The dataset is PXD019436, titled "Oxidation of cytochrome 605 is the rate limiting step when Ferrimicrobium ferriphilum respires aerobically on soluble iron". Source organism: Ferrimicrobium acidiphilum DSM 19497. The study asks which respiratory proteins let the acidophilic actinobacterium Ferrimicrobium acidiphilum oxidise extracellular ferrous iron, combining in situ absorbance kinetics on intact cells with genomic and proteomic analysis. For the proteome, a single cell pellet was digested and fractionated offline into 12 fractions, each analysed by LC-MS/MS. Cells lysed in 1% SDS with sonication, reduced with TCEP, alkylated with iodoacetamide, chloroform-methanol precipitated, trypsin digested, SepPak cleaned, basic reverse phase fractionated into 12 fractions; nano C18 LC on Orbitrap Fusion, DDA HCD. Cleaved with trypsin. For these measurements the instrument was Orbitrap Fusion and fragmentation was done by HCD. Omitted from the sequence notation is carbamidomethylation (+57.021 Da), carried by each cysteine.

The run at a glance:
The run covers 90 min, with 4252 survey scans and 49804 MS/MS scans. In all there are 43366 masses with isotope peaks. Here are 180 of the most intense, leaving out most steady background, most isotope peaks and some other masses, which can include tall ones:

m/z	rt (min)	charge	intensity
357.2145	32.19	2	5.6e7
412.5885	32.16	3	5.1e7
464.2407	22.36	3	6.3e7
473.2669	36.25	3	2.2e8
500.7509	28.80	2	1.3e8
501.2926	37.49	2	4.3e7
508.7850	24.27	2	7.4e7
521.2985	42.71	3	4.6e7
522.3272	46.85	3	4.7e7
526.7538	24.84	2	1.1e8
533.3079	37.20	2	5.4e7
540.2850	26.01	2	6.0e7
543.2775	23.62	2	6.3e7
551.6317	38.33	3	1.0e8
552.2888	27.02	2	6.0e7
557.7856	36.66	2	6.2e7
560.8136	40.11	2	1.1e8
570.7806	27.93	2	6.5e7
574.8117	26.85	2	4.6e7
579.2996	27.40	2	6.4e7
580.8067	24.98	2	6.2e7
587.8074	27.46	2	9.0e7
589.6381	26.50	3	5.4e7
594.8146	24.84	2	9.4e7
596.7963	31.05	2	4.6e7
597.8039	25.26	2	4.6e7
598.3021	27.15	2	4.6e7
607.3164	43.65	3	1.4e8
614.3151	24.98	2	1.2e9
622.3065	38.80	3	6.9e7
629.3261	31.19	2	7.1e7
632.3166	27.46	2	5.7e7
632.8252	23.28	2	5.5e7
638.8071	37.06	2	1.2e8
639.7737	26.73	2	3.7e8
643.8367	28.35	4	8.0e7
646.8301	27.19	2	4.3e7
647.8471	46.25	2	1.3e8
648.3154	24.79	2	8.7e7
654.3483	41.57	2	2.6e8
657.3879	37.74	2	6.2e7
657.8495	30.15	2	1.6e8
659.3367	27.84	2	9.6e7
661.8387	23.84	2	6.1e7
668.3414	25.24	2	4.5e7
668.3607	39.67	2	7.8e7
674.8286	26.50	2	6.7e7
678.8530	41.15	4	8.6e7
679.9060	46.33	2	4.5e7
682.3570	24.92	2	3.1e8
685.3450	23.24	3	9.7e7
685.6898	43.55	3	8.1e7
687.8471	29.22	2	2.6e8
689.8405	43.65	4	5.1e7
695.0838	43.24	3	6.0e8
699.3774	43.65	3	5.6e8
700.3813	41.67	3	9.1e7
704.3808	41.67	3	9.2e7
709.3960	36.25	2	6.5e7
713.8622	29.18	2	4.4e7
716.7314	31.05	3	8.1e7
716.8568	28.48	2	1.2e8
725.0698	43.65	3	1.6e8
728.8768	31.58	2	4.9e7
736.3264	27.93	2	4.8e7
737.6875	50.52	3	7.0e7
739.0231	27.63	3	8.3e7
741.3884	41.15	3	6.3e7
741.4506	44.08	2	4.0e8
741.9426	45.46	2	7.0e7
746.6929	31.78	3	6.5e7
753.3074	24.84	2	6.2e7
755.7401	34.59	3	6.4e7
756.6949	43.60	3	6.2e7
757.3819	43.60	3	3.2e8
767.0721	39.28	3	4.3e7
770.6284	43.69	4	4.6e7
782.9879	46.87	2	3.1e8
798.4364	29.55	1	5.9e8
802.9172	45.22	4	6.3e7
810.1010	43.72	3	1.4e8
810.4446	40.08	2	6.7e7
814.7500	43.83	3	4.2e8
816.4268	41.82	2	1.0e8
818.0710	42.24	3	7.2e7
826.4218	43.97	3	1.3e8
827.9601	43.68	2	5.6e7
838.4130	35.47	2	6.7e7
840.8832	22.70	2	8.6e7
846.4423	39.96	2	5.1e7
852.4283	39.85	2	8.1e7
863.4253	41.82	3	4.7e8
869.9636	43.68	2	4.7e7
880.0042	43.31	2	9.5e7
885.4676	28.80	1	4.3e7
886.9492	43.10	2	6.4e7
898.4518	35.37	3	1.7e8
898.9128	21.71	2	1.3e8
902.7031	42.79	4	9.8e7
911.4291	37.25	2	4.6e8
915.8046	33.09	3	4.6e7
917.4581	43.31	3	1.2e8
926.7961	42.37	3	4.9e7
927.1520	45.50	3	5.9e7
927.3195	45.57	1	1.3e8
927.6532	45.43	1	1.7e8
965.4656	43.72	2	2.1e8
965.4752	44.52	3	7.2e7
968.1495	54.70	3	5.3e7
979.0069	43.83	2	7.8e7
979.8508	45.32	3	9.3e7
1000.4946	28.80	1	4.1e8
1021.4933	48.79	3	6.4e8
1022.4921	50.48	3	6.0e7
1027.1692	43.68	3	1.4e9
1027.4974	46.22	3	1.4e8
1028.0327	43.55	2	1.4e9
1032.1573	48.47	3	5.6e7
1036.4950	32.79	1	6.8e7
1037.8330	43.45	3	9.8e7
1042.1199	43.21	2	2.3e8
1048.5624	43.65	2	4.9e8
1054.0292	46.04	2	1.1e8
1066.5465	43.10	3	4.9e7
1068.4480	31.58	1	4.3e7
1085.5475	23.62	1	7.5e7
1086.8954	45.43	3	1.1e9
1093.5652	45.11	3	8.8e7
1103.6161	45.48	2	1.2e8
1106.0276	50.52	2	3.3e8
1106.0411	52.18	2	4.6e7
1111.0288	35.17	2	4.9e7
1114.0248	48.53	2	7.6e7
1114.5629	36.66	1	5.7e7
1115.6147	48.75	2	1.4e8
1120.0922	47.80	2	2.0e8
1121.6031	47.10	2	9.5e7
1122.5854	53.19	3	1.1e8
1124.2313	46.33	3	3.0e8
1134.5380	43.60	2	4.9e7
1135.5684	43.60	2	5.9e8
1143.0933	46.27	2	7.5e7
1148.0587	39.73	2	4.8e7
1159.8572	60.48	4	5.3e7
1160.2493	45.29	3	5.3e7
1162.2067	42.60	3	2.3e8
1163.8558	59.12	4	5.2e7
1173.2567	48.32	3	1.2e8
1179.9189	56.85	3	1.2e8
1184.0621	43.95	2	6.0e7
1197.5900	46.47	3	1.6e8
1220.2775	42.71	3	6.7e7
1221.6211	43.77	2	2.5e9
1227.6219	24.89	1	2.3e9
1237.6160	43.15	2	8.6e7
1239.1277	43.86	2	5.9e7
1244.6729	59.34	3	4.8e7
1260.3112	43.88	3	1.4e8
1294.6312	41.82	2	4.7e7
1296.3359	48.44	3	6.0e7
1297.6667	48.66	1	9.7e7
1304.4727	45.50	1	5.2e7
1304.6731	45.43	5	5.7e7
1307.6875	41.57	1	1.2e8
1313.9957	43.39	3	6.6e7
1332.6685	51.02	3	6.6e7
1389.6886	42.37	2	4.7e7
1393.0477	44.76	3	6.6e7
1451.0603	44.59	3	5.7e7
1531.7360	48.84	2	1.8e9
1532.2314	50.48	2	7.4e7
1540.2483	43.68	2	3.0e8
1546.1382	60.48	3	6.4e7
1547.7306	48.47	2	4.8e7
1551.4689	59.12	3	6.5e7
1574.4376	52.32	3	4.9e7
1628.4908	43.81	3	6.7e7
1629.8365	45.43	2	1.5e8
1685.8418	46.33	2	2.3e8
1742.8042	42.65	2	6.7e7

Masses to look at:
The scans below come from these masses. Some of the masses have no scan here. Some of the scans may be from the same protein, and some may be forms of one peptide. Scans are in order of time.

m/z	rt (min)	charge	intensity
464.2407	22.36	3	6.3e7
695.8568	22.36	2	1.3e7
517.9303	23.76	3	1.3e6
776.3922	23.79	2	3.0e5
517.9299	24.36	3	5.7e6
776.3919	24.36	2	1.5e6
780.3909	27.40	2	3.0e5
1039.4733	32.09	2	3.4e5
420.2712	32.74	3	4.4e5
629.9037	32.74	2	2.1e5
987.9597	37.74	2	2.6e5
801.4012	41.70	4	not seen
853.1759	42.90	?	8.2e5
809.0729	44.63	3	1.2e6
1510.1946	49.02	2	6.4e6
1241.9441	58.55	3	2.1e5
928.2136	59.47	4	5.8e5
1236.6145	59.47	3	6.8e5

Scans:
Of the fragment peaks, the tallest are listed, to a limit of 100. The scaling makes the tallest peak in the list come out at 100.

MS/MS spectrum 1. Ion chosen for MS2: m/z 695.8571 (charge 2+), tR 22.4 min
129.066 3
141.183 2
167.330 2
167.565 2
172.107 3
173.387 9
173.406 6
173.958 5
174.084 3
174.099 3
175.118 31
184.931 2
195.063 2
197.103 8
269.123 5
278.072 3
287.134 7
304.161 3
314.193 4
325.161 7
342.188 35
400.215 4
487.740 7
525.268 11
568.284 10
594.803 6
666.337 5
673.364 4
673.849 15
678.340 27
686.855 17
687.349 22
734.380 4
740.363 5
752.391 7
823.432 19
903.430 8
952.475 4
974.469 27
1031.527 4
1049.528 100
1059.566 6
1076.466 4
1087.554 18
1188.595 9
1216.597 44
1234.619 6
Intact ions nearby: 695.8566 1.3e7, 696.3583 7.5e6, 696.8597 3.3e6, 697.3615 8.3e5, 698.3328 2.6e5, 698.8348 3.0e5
Plausible peptides:
#1 GAGRPEATYAIER: confident
Source protein: Carbon monoxide dehydrogenase large chain (cutL1, A0A0D8FW69)
Labelled peaks: 129.07 [b2] | 175.12 [y1] | 287.13 [y2-17] | 304.16 [y2] | 314.19 [a4] | 325.16 [b4-17] | 342.19 [b4] | 400.22 [y3-17] | 487.74 [b10(2+)] | 525.27 [y9(2+)] | 568.28 [b6] | 594.80 [y10-17(2+)] | 686.86 [p-18(2+)] | 687.35 [p-17(2+)] | 734.38 [y6-18] | 740.36 [b8] | 752.39 [y6] | 823.43 [y7] | 903.43 [b9] | 952.48 [y8] | 974.47 [b10] | 1049.53 [y9] | 1059.57 [a11] | 1087.55 [b11] | 1188.60 [y10-17] | 1216.60 [b12]

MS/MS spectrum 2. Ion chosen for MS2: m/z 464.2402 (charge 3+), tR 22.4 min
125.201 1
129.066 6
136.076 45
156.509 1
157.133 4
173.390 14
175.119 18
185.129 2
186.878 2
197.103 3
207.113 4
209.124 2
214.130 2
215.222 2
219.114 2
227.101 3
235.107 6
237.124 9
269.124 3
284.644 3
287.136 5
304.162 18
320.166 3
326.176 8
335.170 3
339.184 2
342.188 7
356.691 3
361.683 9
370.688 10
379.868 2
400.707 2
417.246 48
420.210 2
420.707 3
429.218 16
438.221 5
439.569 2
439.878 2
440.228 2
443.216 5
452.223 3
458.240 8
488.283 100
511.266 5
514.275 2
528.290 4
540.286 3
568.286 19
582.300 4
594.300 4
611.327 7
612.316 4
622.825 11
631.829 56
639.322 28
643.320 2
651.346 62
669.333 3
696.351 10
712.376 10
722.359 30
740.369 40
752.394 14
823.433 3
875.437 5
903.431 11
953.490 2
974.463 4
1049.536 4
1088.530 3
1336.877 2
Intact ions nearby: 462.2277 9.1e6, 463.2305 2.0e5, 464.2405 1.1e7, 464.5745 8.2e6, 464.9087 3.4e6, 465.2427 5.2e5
The same neutral mass as scan 1, in a different charge state and at about the same time. The peaks in common include that scan's b8, b9, b10, y1, y2, y6, y7 and y9.
Plausible peptides:
#1 GAGRPEATYAIER: confident
Source protein: Carbon monoxide dehydrogenase large chain (cutL1, A0A0D8FW69)
Labelled peaks: 129.07 [b2] | 136.08 [immonium Y] | 157.13 [internal AI-28] | 175.12 [y1] | 185.13 [internal AI] | 207.11 [internal YA-28] | 209.12 [y3(2+)] | 214.13 [internal GR] | 227.10 [internal PE] | 235.11 [internal YA] | 284.64 [b6(2+)] | 287.14 [y2-17] | 304.16 [y2] | 320.17 [b7(2+)] | 326.18 [y5(2+)] | 342.19 [b4] | 361.68 [b8-18(2+)] | 370.69 [b8(2+)] | 417.25 [y3] | 440.23 [internal GRPE] | 443.22 [b9-18(2+)] | 452.22 [b9(2+)] | 458.24 [p-18(3+)] | 488.28 [y4] | 540.29 [a6] | 568.29 [b6] | 611.33 [a7] | 622.83 [y11-18(2+)] | 631.83 [y11(2+)] | 639.32 [b7] | 651.35 [y5] | 712.38 [a8] | 722.36 [b8-18] | 740.37 [b8] | 752.39 [y6] | 823.43 [y7] | 875.44 [a9] | 903.43 [b9] | 974.46 [b10] | 1049.54 [y9]

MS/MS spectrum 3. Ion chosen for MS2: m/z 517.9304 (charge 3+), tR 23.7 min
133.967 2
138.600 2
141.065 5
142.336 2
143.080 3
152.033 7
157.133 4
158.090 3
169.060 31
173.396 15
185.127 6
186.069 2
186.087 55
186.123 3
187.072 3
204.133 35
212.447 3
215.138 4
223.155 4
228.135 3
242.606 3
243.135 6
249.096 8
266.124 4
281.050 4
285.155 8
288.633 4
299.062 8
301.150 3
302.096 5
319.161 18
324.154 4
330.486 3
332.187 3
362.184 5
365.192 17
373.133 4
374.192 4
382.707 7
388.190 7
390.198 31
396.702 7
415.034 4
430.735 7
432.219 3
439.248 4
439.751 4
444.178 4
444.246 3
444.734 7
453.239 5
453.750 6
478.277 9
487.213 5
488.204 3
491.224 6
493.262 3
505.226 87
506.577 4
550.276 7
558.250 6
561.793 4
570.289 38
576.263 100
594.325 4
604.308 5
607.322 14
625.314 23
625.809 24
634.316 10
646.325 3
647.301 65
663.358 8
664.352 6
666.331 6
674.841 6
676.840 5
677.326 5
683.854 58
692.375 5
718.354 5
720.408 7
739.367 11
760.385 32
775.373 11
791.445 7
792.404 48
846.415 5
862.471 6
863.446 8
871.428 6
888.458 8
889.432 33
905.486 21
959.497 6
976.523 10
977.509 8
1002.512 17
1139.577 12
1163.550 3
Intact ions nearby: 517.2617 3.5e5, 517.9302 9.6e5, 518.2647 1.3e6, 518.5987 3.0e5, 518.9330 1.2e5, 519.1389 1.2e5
Plausible peptides:
#1 GQVQHIELAAN[+0.9840]ADGK: confident
Source protein: Carbon monoxide dehydrogenase large chain (cutL1, A0A0D8FW69)
Labelled peaks: 157.13 [internal LA-28] | 158.09 [a2] | 169.06 [b2-17] | 185.13 [internal LA] | 186.09 [b2] | 186.12 [y2-18] | 187.07 [internal AN[+0.9840]] | 204.13 [y2] | 215.14 [internal IE-28] | 228.14 [internal QV] | 243.14 [internal IE] | 266.12 [internal QH] | 285.16 [b3] | 288.63 [y6(2+)] | 301.15 [y3-18] | 302.10 [internal N[+0.9840]AD] | 319.16 [y3] | 324.15 [y7(2+)] | 332.19 [b6(2+)] | 365.19 [internal VQH] | 373.13 [internal AN[+0.9840]AD] | 388.19 [b7-17(2+)] | 390.20 [y4] | 396.70 [b7(2+)] | 444.25 [b8-18(2+)] | 444.73 [b8-17(2+)] | 453.24 [b8(2+)] | 478.28 [internal VQHI] | 487.21 [y5-18] | 488.20 [y5-17] | 505.23 [y5] | 550.28 [b5] | 558.25 [y6-18] | 570.29 [y11(2+)] | 576.26 [y6] | 625.31 [y12-18(2+)] | 625.81 [y12-17(2+)] | 634.32 [y12(2+)] | 646.33 [b6-17] | 647.30 [y7] | 663.36 [b6] | 674.84 [b13(2+)] | 683.85 [y13(2+)] | 739.37 [y14-17(2+)] | 760.39 [y8] | 775.37 [b7-17] | 792.40 [b7] | 871.43 [y9-18] | 888.46 [b8-17] | 889.43 [y9] | 905.49 [b8] | 959.50 [b9-17] | 976.52 [b9] | 1002.51 [y10] | 1139.58 [y11]

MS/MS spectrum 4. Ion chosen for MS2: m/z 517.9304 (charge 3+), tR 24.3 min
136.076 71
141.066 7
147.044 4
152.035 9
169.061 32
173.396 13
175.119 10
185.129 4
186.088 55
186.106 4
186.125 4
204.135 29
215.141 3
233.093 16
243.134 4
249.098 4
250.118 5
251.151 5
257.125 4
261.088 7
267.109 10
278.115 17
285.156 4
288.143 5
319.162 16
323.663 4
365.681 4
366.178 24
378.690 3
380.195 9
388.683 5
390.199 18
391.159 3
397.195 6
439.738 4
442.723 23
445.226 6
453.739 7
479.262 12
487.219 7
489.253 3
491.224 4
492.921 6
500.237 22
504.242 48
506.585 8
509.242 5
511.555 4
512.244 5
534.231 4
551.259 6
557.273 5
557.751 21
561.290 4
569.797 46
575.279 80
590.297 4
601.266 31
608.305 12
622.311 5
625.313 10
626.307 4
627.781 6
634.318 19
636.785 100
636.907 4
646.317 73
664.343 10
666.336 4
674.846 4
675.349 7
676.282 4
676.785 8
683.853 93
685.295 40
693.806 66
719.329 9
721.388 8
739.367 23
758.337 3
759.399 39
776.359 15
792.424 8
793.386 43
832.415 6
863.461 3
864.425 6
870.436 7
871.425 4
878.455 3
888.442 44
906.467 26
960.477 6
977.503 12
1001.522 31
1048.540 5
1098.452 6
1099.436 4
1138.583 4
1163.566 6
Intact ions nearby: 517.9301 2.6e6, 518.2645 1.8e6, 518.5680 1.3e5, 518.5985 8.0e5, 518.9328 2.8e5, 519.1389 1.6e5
The same precursor as scan 3. A modification may sit on another residue here, which would move the fragments between the two sites. The peaks in common include scan 3's b2, b3, y2, y3, y4, y12(2+) and y13(2+).
Plausible peptides:
#1 GQVQ[+0.9840]HIELAANADGK: confident
Source protein: Carbon monoxide dehydrogenase large chain (cutL1, A0A0D8FW69)
Labelled peaks: 169.06 [b2-17] | 185.13 [internal LA] | 186.09 [b2] | 186.13 [y2-18] | 204.14 [y2] | 215.14 [internal IE-28] | 243.13 [internal IE] | 251.15 [internal HI] | 257.13 [internal AAN] | 267.11 [internal Q[+0.9840]H] | 285.16 [b3] | 288.14 [y6(2+)] | 319.16 [y3] | 323.66 [y7(2+)] | 366.18 [internal VQ[+0.9840]H] | 380.20 [internal Q[+0.9840]HI] | 388.68 [b7-17(2+)] | 390.20 [y4] | 397.20 [b7(2+)] | 445.23 [b8-17(2+)] | 453.74 [b8(2+)] | 479.26 [internal VQ[+0.9840]HI] | 487.22 [y5-17] | 489.25 [b9(2+)] | 504.24 [y5] | 534.23 [b5-17] | 551.26 [b5] | 557.27 [y6-18] | 569.80 [y11(2+)] | 575.28 [y6] | 608.31 [b12-18(2+)] | 625.31 [y12-18(2+)] | 634.32 [y12(2+)] | 646.32 [y7] | 664.34 [b6] | 674.85 [y13-18(2+)] | 683.85 [y13(2+)] | 739.37 [y14-17(2+)] | 759.40 [y8] | 776.36 [b7-17] | 793.39 [b7] | 870.44 [y9-18] | 871.43 [y9-17] | 888.44 [y9] | 906.47 [b8] | 960.48 [b9-17] | 977.50 [b9] | 1001.52 [y10] | 1048.54 [b10] | 1138.58 [y11]

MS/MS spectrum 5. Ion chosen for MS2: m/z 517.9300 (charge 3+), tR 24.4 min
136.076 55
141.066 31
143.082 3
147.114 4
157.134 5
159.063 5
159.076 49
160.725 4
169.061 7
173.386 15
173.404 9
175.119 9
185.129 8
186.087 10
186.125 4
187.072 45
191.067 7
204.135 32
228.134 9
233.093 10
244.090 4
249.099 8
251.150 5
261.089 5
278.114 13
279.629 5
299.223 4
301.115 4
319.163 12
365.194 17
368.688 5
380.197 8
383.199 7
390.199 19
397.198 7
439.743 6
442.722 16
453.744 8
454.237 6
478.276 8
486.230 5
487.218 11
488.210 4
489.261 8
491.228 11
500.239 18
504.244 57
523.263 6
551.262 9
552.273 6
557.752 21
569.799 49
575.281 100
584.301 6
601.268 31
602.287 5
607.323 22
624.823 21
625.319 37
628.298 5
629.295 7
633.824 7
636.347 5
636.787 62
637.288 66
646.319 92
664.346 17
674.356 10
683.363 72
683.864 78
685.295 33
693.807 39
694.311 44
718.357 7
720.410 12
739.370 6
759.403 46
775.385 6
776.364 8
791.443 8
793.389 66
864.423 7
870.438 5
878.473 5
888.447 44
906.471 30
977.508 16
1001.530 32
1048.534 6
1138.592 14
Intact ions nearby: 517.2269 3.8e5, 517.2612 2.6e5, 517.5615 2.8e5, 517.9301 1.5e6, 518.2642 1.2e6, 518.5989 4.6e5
The same precursor as scan 3. A modification may sit on another residue here, which would move the fragments between the two sites. The peaks in common include that scan's y2, y3 and y4.
Plausible peptides:
#1 GQ[+0.9840]VQHIELAANADGK: confident
Source protein: Carbon monoxide dehydrogenase large chain (cutL1, A0A0D8FW69)
Labelled peaks: 143.08 [internal AA] | 147.11 [y1] | 157.13 [internal LA-28] | 159.08 [a2] | 169.06 [b2-18] | 185.13 [internal LA] | 186.09 [internal AN] | 186.13 [y2-18] | 187.07 [b2] | 204.14 [y2] | 228.13 [internal VQ] | 251.15 [internal HI] | 279.63 [y6-17(2+)] | 301.12 [internal NAD] | 319.16 [y3] | 365.19 [internal VQH] | 380.20 [internal HIE] | 390.20 [y4] | 397.20 [b7(2+)] | 453.74 [b8(2+)] | 478.28 [internal VQHI] | 486.23 [y5-18] | 487.22 [y5-17] | 489.26 [b9(2+)] | 504.24 [y5] | 523.26 [a5] | 551.26 [b5] | 569.80 [y11(2+)] | 575.28 [y6] | 624.82 [y12-18(2+)] | 625.32 [y12-17(2+)] | 629.30 [y7-17] | 633.82 [y12(2+)] | 636.35 [a6] | 646.32 [y7] | 664.35 [b6] | 674.36 [y13-18(2+)] | 683.36 [y13(2+)] | 683.86 [y13(2+) 13C] | 739.37 [y14-17(2+)] | 759.40 [y8] | 776.36 [b7-17] | 793.39 [b7] | 870.44 [y9-18] | 878.47 [a8] | 888.45 [y9] | 906.47 [b8] | 977.51 [b9] | 1001.53 [y10] | 1138.59 [y11]

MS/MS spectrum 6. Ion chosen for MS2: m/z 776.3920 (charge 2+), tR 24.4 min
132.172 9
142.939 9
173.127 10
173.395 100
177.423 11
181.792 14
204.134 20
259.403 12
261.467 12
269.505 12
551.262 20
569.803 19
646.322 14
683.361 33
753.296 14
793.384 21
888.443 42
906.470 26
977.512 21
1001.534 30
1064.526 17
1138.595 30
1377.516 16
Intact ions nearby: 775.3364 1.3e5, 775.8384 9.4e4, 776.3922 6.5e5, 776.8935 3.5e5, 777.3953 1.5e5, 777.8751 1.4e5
The same neutral mass as scan 4, at another charge and at about the same time. A modification may sit on another residue here, which would move the fragments between the two sites. The peaks in common include scan 4's b8, b9, y2, y7, y9, y10, y11 and y11(2+).
Plausible peptides:
#1 GQ[+0.9840]VQHIELAANADGK: fairly confident
Source protein: Carbon monoxide dehydrogenase large chain (cutL1, A0A0D8FW69)
Labelled peaks: 204.13 [y2] | 551.26 [b5] | 569.80 [y11(2+)] | 646.32 [y7] | 683.36 [y13(2+)] | 793.38 [b7] | 888.44 [y9] | 906.47 [b8] | 977.51 [b9] | 1001.53 [y10] | 1138.60 [y11]

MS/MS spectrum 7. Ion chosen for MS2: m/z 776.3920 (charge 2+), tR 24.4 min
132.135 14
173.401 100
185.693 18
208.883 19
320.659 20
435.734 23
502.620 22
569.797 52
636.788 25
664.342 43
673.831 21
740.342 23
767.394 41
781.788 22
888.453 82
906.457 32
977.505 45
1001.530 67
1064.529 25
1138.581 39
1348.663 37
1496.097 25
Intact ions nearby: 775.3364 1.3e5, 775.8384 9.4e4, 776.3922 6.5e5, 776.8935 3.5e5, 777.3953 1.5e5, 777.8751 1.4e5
Same precursor as scan 6 and at about the same time. Shared peaks include scan 6's b8, b9, y9, y10, y11 and y11(2+).
Plausible peptides:
#1 GQ[+0.9840]VQHIELAANADGK: leaning
#2 GQVQ[+0.9840]HIELAANADGK: doubtful
Source protein: Carbon monoxide dehydrogenase large chain (cutL1, A0A0D8FW69)
Labelled peaks, taking the likeliest candidate: 569.80 [y11(2+)] | 664.34 [b6] | 767.39 [p-18(2+)] | 888.45 [y9] | 906.46 [b8] | 977.51 [b9] | 1001.53 [y10] | 1138.58 [y11] | 1348.66 [b13]

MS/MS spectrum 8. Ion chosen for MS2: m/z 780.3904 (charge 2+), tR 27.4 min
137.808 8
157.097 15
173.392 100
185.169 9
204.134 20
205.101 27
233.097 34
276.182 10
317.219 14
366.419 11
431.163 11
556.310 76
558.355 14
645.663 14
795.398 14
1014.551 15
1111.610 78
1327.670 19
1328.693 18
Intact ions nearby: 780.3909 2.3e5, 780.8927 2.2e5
Plausible peptides:
#1 TMTDPAQQEQIIGK: fairly confident
Source protein: Carbon monoxide dehydrogenase large chain (cutL1, A0A0D8FW69)
Labelled peaks: 204.13 [y2] | 205.10 [a2] | 233.10 [b2] | 317.22 [y3] | 431.16 [b4-18] | 556.31 [y10(2+)] | 558.36 [y5] | 1014.55 [y9] | 1111.61 [y10] | 1327.67 [y12]

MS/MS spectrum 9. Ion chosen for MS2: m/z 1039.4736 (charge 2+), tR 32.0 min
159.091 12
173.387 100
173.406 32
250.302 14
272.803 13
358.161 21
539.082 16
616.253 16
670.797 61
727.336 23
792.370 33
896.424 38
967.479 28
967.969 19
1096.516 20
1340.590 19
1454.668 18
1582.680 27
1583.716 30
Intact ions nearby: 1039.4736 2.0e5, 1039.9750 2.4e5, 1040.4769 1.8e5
Plausible peptides:
#1 IAAHQM[+15.9949]EVAEEDLEYVGAS: fairly confident
Source protein: Carbon monoxide dehydrogenase large chain (cutL1, A0A0D8FW69)
Labelled peaks: 358.16 [internal EDL] | 670.80 [b12(2+)] | 727.34 [b13(2+)] | 896.42 [b8] | 967.48 [b9] | 1096.52 [b10] | 1340.59 [b12] | 1582.68 [b14]

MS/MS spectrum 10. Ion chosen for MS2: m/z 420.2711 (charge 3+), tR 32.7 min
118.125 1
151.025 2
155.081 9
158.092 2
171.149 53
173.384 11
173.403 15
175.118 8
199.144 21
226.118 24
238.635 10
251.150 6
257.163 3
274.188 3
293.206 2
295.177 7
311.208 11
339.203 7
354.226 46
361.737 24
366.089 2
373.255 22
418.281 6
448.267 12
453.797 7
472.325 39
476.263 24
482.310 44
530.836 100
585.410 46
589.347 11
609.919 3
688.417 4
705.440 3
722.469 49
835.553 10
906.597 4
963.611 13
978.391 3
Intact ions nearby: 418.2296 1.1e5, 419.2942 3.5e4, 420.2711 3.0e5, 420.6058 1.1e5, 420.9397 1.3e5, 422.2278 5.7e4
Plausible peptides:
#1 VVPGALHLVVVR: confident
Source protein: Carbon monoxide dehydrogenase large chain (cutL1, A0A0D8FW69)
Labelled peaks: 155.08 [internal PG] | 158.09 [y1-17] | 171.15 [a2] | 175.12 [y1] | 199.14 [b2] | 226.12 [internal PGA] | 251.15 [internal LH] | 257.16 [y2-17] | 274.19 [y2] | 293.21 [y5(2+)] | 339.20 [internal PGAL] | 354.23 [y10(3+)] | 361.74 [y6(2+)] | 373.26 [y3] | 418.28 [y7(2+)] | 453.80 [y8(2+)] | 472.33 [y4] | 476.26 [internal PGALH] | 482.31 [y9(2+)] | 530.84 [y10(2+)] | 585.41 [y5] | 589.35 [internal PGALHL] | 705.44 [y6-17] | 722.47 [y6] | 835.55 [y7] | 906.60 [y8] | 963.61 [y9]

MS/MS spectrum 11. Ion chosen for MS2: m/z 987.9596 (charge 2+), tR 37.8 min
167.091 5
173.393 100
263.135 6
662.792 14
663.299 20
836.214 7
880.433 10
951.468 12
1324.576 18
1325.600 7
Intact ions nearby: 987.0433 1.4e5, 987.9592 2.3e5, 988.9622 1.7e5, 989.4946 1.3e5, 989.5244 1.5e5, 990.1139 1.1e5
Plausible peptides:
#1 IAAHQMEVAEEDLEYVGA: tentative
Source protein: Carbon monoxide dehydrogenase large chain (cutL1, A0A0D8FW69), if the peptide is right
Labelled peaks: 662.79 [b12(2+)] | 663.30 [b12(2+) 13C] | 880.43 [b8] | 951.47 [b9] | 1324.58 [b12]

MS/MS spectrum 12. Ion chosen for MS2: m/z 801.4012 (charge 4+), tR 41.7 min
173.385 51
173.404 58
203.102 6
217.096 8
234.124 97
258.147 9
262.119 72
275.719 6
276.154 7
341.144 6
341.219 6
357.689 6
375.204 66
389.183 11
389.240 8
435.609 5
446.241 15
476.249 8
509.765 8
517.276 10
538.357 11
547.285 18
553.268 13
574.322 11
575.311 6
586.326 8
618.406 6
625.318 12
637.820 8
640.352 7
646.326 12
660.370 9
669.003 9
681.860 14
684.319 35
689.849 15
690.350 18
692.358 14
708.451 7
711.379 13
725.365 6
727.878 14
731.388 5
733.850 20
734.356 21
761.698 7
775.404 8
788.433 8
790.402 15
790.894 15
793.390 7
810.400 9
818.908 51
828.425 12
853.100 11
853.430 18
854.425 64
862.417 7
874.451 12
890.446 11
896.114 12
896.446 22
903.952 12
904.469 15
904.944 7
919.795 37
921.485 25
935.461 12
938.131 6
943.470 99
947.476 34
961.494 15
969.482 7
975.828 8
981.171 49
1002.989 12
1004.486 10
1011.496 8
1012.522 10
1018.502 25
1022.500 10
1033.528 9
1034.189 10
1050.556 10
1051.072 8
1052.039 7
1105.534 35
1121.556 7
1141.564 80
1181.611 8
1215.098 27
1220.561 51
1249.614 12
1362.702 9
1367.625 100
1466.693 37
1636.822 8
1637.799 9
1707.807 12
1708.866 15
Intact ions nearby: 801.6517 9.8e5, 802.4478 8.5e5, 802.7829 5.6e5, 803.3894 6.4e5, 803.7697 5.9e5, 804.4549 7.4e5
Plausible peptides:
#1 NFIAAEKFPYQSVAGLVFDSGSYHANLEK: confident
Source protein: Carbon monoxide dehydrogenase large chain (cutL1, A0A0D8FW69)
Labelled peaks: 234.12 [a2] | 258.15 [y2-18] | 262.12 [b2] | 276.15 [y2] | 341.22 [internal VAGL] | 375.20 [b3] | 389.18 [internal PYQ] | 389.24 [y3] | 446.24 [b4] | 476.25 [internal AEKF] | 509.77 [b9(2+)] | 517.28 [b5] | 553.27 [y10(2+)] | 574.32 [y5] | 646.33 [b6] | 684.32 [y12(2+)] | 689.85 [b12-18(2+)] | 690.35 [b12-18(2+) 13C] | 711.38 [y6] | 733.85 [y13(2+)] | 734.36 [y13(2+) 13C] | 790.40 [y14(2+)] | 810.40 [y22(3+)] | 818.91 [y15(2+)] | 853.10 [y23(3+)] | 853.43 [y23(3+) 13C] | 854.43 [y16(2+)] | 874.45 [y7] | 896.11 [y24(3+)] | 896.45 [y24(3+) 13C] | 903.95 [y17(2+)] | 904.47 [b8-17] | 919.80 [y25(3+)] | 921.49 [b8] | 943.47 [y26(3+)] | 947.48 [y18(2+)] | 981.17 [y27(3+)] | 1002.99 [y19-17(2+)] | 1011.50 [y19(2+)] | 1018.50 [y9] | 1105.53 [y10] | 1121.56 [b21(2+)] | 1141.56 [y21(2+)] | 1181.61 [b10] | 1215.10 [y22(2+)] | 1220.56 [y11] | 1367.63 [y12] | 1466.69 [y13] | 1636.82 [y15]

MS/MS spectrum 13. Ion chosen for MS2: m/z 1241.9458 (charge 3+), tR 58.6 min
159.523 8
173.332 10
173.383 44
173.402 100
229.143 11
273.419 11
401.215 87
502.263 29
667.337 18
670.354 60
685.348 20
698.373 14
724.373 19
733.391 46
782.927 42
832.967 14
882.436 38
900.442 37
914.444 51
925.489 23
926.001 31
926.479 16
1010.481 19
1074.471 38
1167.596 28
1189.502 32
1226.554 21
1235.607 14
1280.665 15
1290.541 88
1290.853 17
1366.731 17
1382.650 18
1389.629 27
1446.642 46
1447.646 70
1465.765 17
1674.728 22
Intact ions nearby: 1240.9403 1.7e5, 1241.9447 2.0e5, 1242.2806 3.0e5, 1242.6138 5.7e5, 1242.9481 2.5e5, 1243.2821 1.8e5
Plausible peptides:
#1 GVGEAGTIGSAPAVINAVVDALSDLGVTDCPM[+15.9949]PATPER: fairly confident
Source protein: Carbon monoxide dehydrogenase large chain (cutL1, A0A0D8FW69)
Labelled peaks: 401.22 [y3] | 502.26 [y4] | 667.34 [b8-18] | 670.35 [y6] | 685.35 [b8] | 724.37 [b9-18] | 882.44 [b11-18] | 900.44 [b11] | 914.44 [y8] | 1074.47 [y9] | 1167.60 [b14] | 1189.50 [y10] | 1226.55 [y11-64] | 1280.67 [b15] | 1290.54 [y11] | 1389.63 [y12] | 1446.64 [y13] | 1447.65 [y13 13C] | 1465.77 [b17] | 1674.73 [y15]

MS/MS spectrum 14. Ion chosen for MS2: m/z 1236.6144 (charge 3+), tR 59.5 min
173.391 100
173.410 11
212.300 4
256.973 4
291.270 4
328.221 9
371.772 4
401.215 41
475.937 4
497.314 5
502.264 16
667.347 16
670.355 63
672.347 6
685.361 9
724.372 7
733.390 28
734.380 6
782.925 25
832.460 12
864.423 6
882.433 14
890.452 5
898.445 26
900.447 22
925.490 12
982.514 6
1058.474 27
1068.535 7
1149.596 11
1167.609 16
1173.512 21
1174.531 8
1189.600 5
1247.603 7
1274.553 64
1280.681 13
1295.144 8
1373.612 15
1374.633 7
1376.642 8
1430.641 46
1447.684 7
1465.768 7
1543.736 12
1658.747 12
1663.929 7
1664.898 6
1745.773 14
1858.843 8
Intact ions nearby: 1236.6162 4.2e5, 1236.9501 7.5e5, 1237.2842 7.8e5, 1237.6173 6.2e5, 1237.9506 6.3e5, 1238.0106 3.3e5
Compared with scan 13, this peptide measures about 15.99 Da lighter. Recurring here: scan 13's b8, b11, b14, b15, b17, y3, y4 and y6. Moved by the same mass: that scan's y8 to 898.45, y9 to 1058.47, y10 to 1173.51, y11 to 1274.55, y12 to 1373.61.
Plausible peptides:
#1 GVGEAGTIGSAPAVINAVVDALSDLGVTDCPMPATPER: confident
Source protein: Carbon monoxide dehydrogenase large chain (cutL1, A0A0D8FW69)
Labelled peaks: 401.22 [y3] | 502.26 [y4] | 667.35 [b8-18] | 670.36 [y6] | 685.36 [b8] | 724.37 [b9-18] | 882.43 [b11-18] | 898.45 [y8] | 900.45 [b11] | 1058.47 [y9] | 1068.54 [b13] | 1149.60 [b14-18] | 1167.61 [b14] | 1173.51 [y10] | 1274.55 [y11] | 1280.68 [b15] | 1373.61 [y12] | 1430.64 [y13] | 1465.77 [b17] | 1543.74 [y14] | 1658.75 [y15] | 1663.93 [b19] | 1745.77 [y16] | 1858.84 [y17]

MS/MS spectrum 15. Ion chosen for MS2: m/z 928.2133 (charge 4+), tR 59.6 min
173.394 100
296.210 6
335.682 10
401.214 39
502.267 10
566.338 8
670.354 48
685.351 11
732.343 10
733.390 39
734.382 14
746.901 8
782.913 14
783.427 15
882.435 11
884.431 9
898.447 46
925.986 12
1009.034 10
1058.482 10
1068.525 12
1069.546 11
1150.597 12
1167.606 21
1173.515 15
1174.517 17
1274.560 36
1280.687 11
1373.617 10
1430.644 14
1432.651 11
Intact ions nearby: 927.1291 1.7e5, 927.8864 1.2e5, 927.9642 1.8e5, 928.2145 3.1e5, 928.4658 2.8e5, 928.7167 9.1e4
Plausible peptides:
#1 GVGEAGTIGSAPAVINAVVDALSDLGVTDCPMPATPER as its M+2 isotope: fairly confident
Source protein: Carbon monoxide dehydrogenase large chain (cutL1, A0A0D8FW69)
Labelled peaks: 335.68 [y6(2+)] | 401.21 [y3] | 502.27 [y4] | 670.35 [y6] | 685.35 [b8] | 882.44 [b11-18] | 898.45 [y8] | 1058.48 [y9] | 1068.53 [b13] | 1167.61 [b14] | 1173.52 [y10] | 1174.52 [y10 13C] | 1274.56 [y11] | 1280.69 [b15] | 1373.62 [y12] | 1430.64 [y13]

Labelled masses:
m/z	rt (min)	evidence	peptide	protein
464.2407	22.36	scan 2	GAGRPEATYAIER	cutL1
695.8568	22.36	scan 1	GAGRPEATYAIER	cutL1
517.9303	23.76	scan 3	GQVQHIELAAN[+0.9840]ADGK	cutL1
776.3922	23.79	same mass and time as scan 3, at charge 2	GQVQHIELAAN[+0.9840]ADGK	cutL1
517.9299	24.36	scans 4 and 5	GQVQ[+0.9840]HIELAANADGK	cutL1
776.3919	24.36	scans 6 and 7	GQ[+0.9840]VQHIELAANADGK	cutL1
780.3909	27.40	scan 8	TMTDPAQQEQIIGK	cutL1
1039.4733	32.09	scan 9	IAAHQM[+15.9949]EVAEEDLEYVGAS	cutL1
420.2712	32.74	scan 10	VVPGALHLVVVR	cutL1
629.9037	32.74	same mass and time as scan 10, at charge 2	VVPGALHLVVVR	cutL1
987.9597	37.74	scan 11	IAAHQMEVAEEDLEYVGA (uncertain)	cutL1, if the peptide is right
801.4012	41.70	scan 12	NFIAAEKFPYQSVAGLVFDSGSYHANLEK	cutL1
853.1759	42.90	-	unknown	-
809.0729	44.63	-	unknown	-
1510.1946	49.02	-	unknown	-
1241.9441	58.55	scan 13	GVGEAGTIGSAPAVINAVVDALSDLGVTDCPM[+15.9949]PATPER	cutL1
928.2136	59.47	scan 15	GVGEAGTIGSAPAVINAVVDALSDLGVTDCPMPATPER as its M+2 isotope	cutL1
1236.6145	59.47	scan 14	GVGEAGTIGSAPAVINAVVDALSDLGVTDCPMPATPER	cutL1

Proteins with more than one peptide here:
- Scans 1, 2, 3, 4, 5, 6, 7, 8, 9, 10, 12, 13, 14 and 15: 7 peptides of Carbon monoxide dehydrogenase large chain (cutL1, A0A0D8FW69). These scans cover residues 2-15, 37-48, 300-314, 373-385, 405-433, 576-594 and 744-781 of its 792 residues. Scan 11 may belong here too.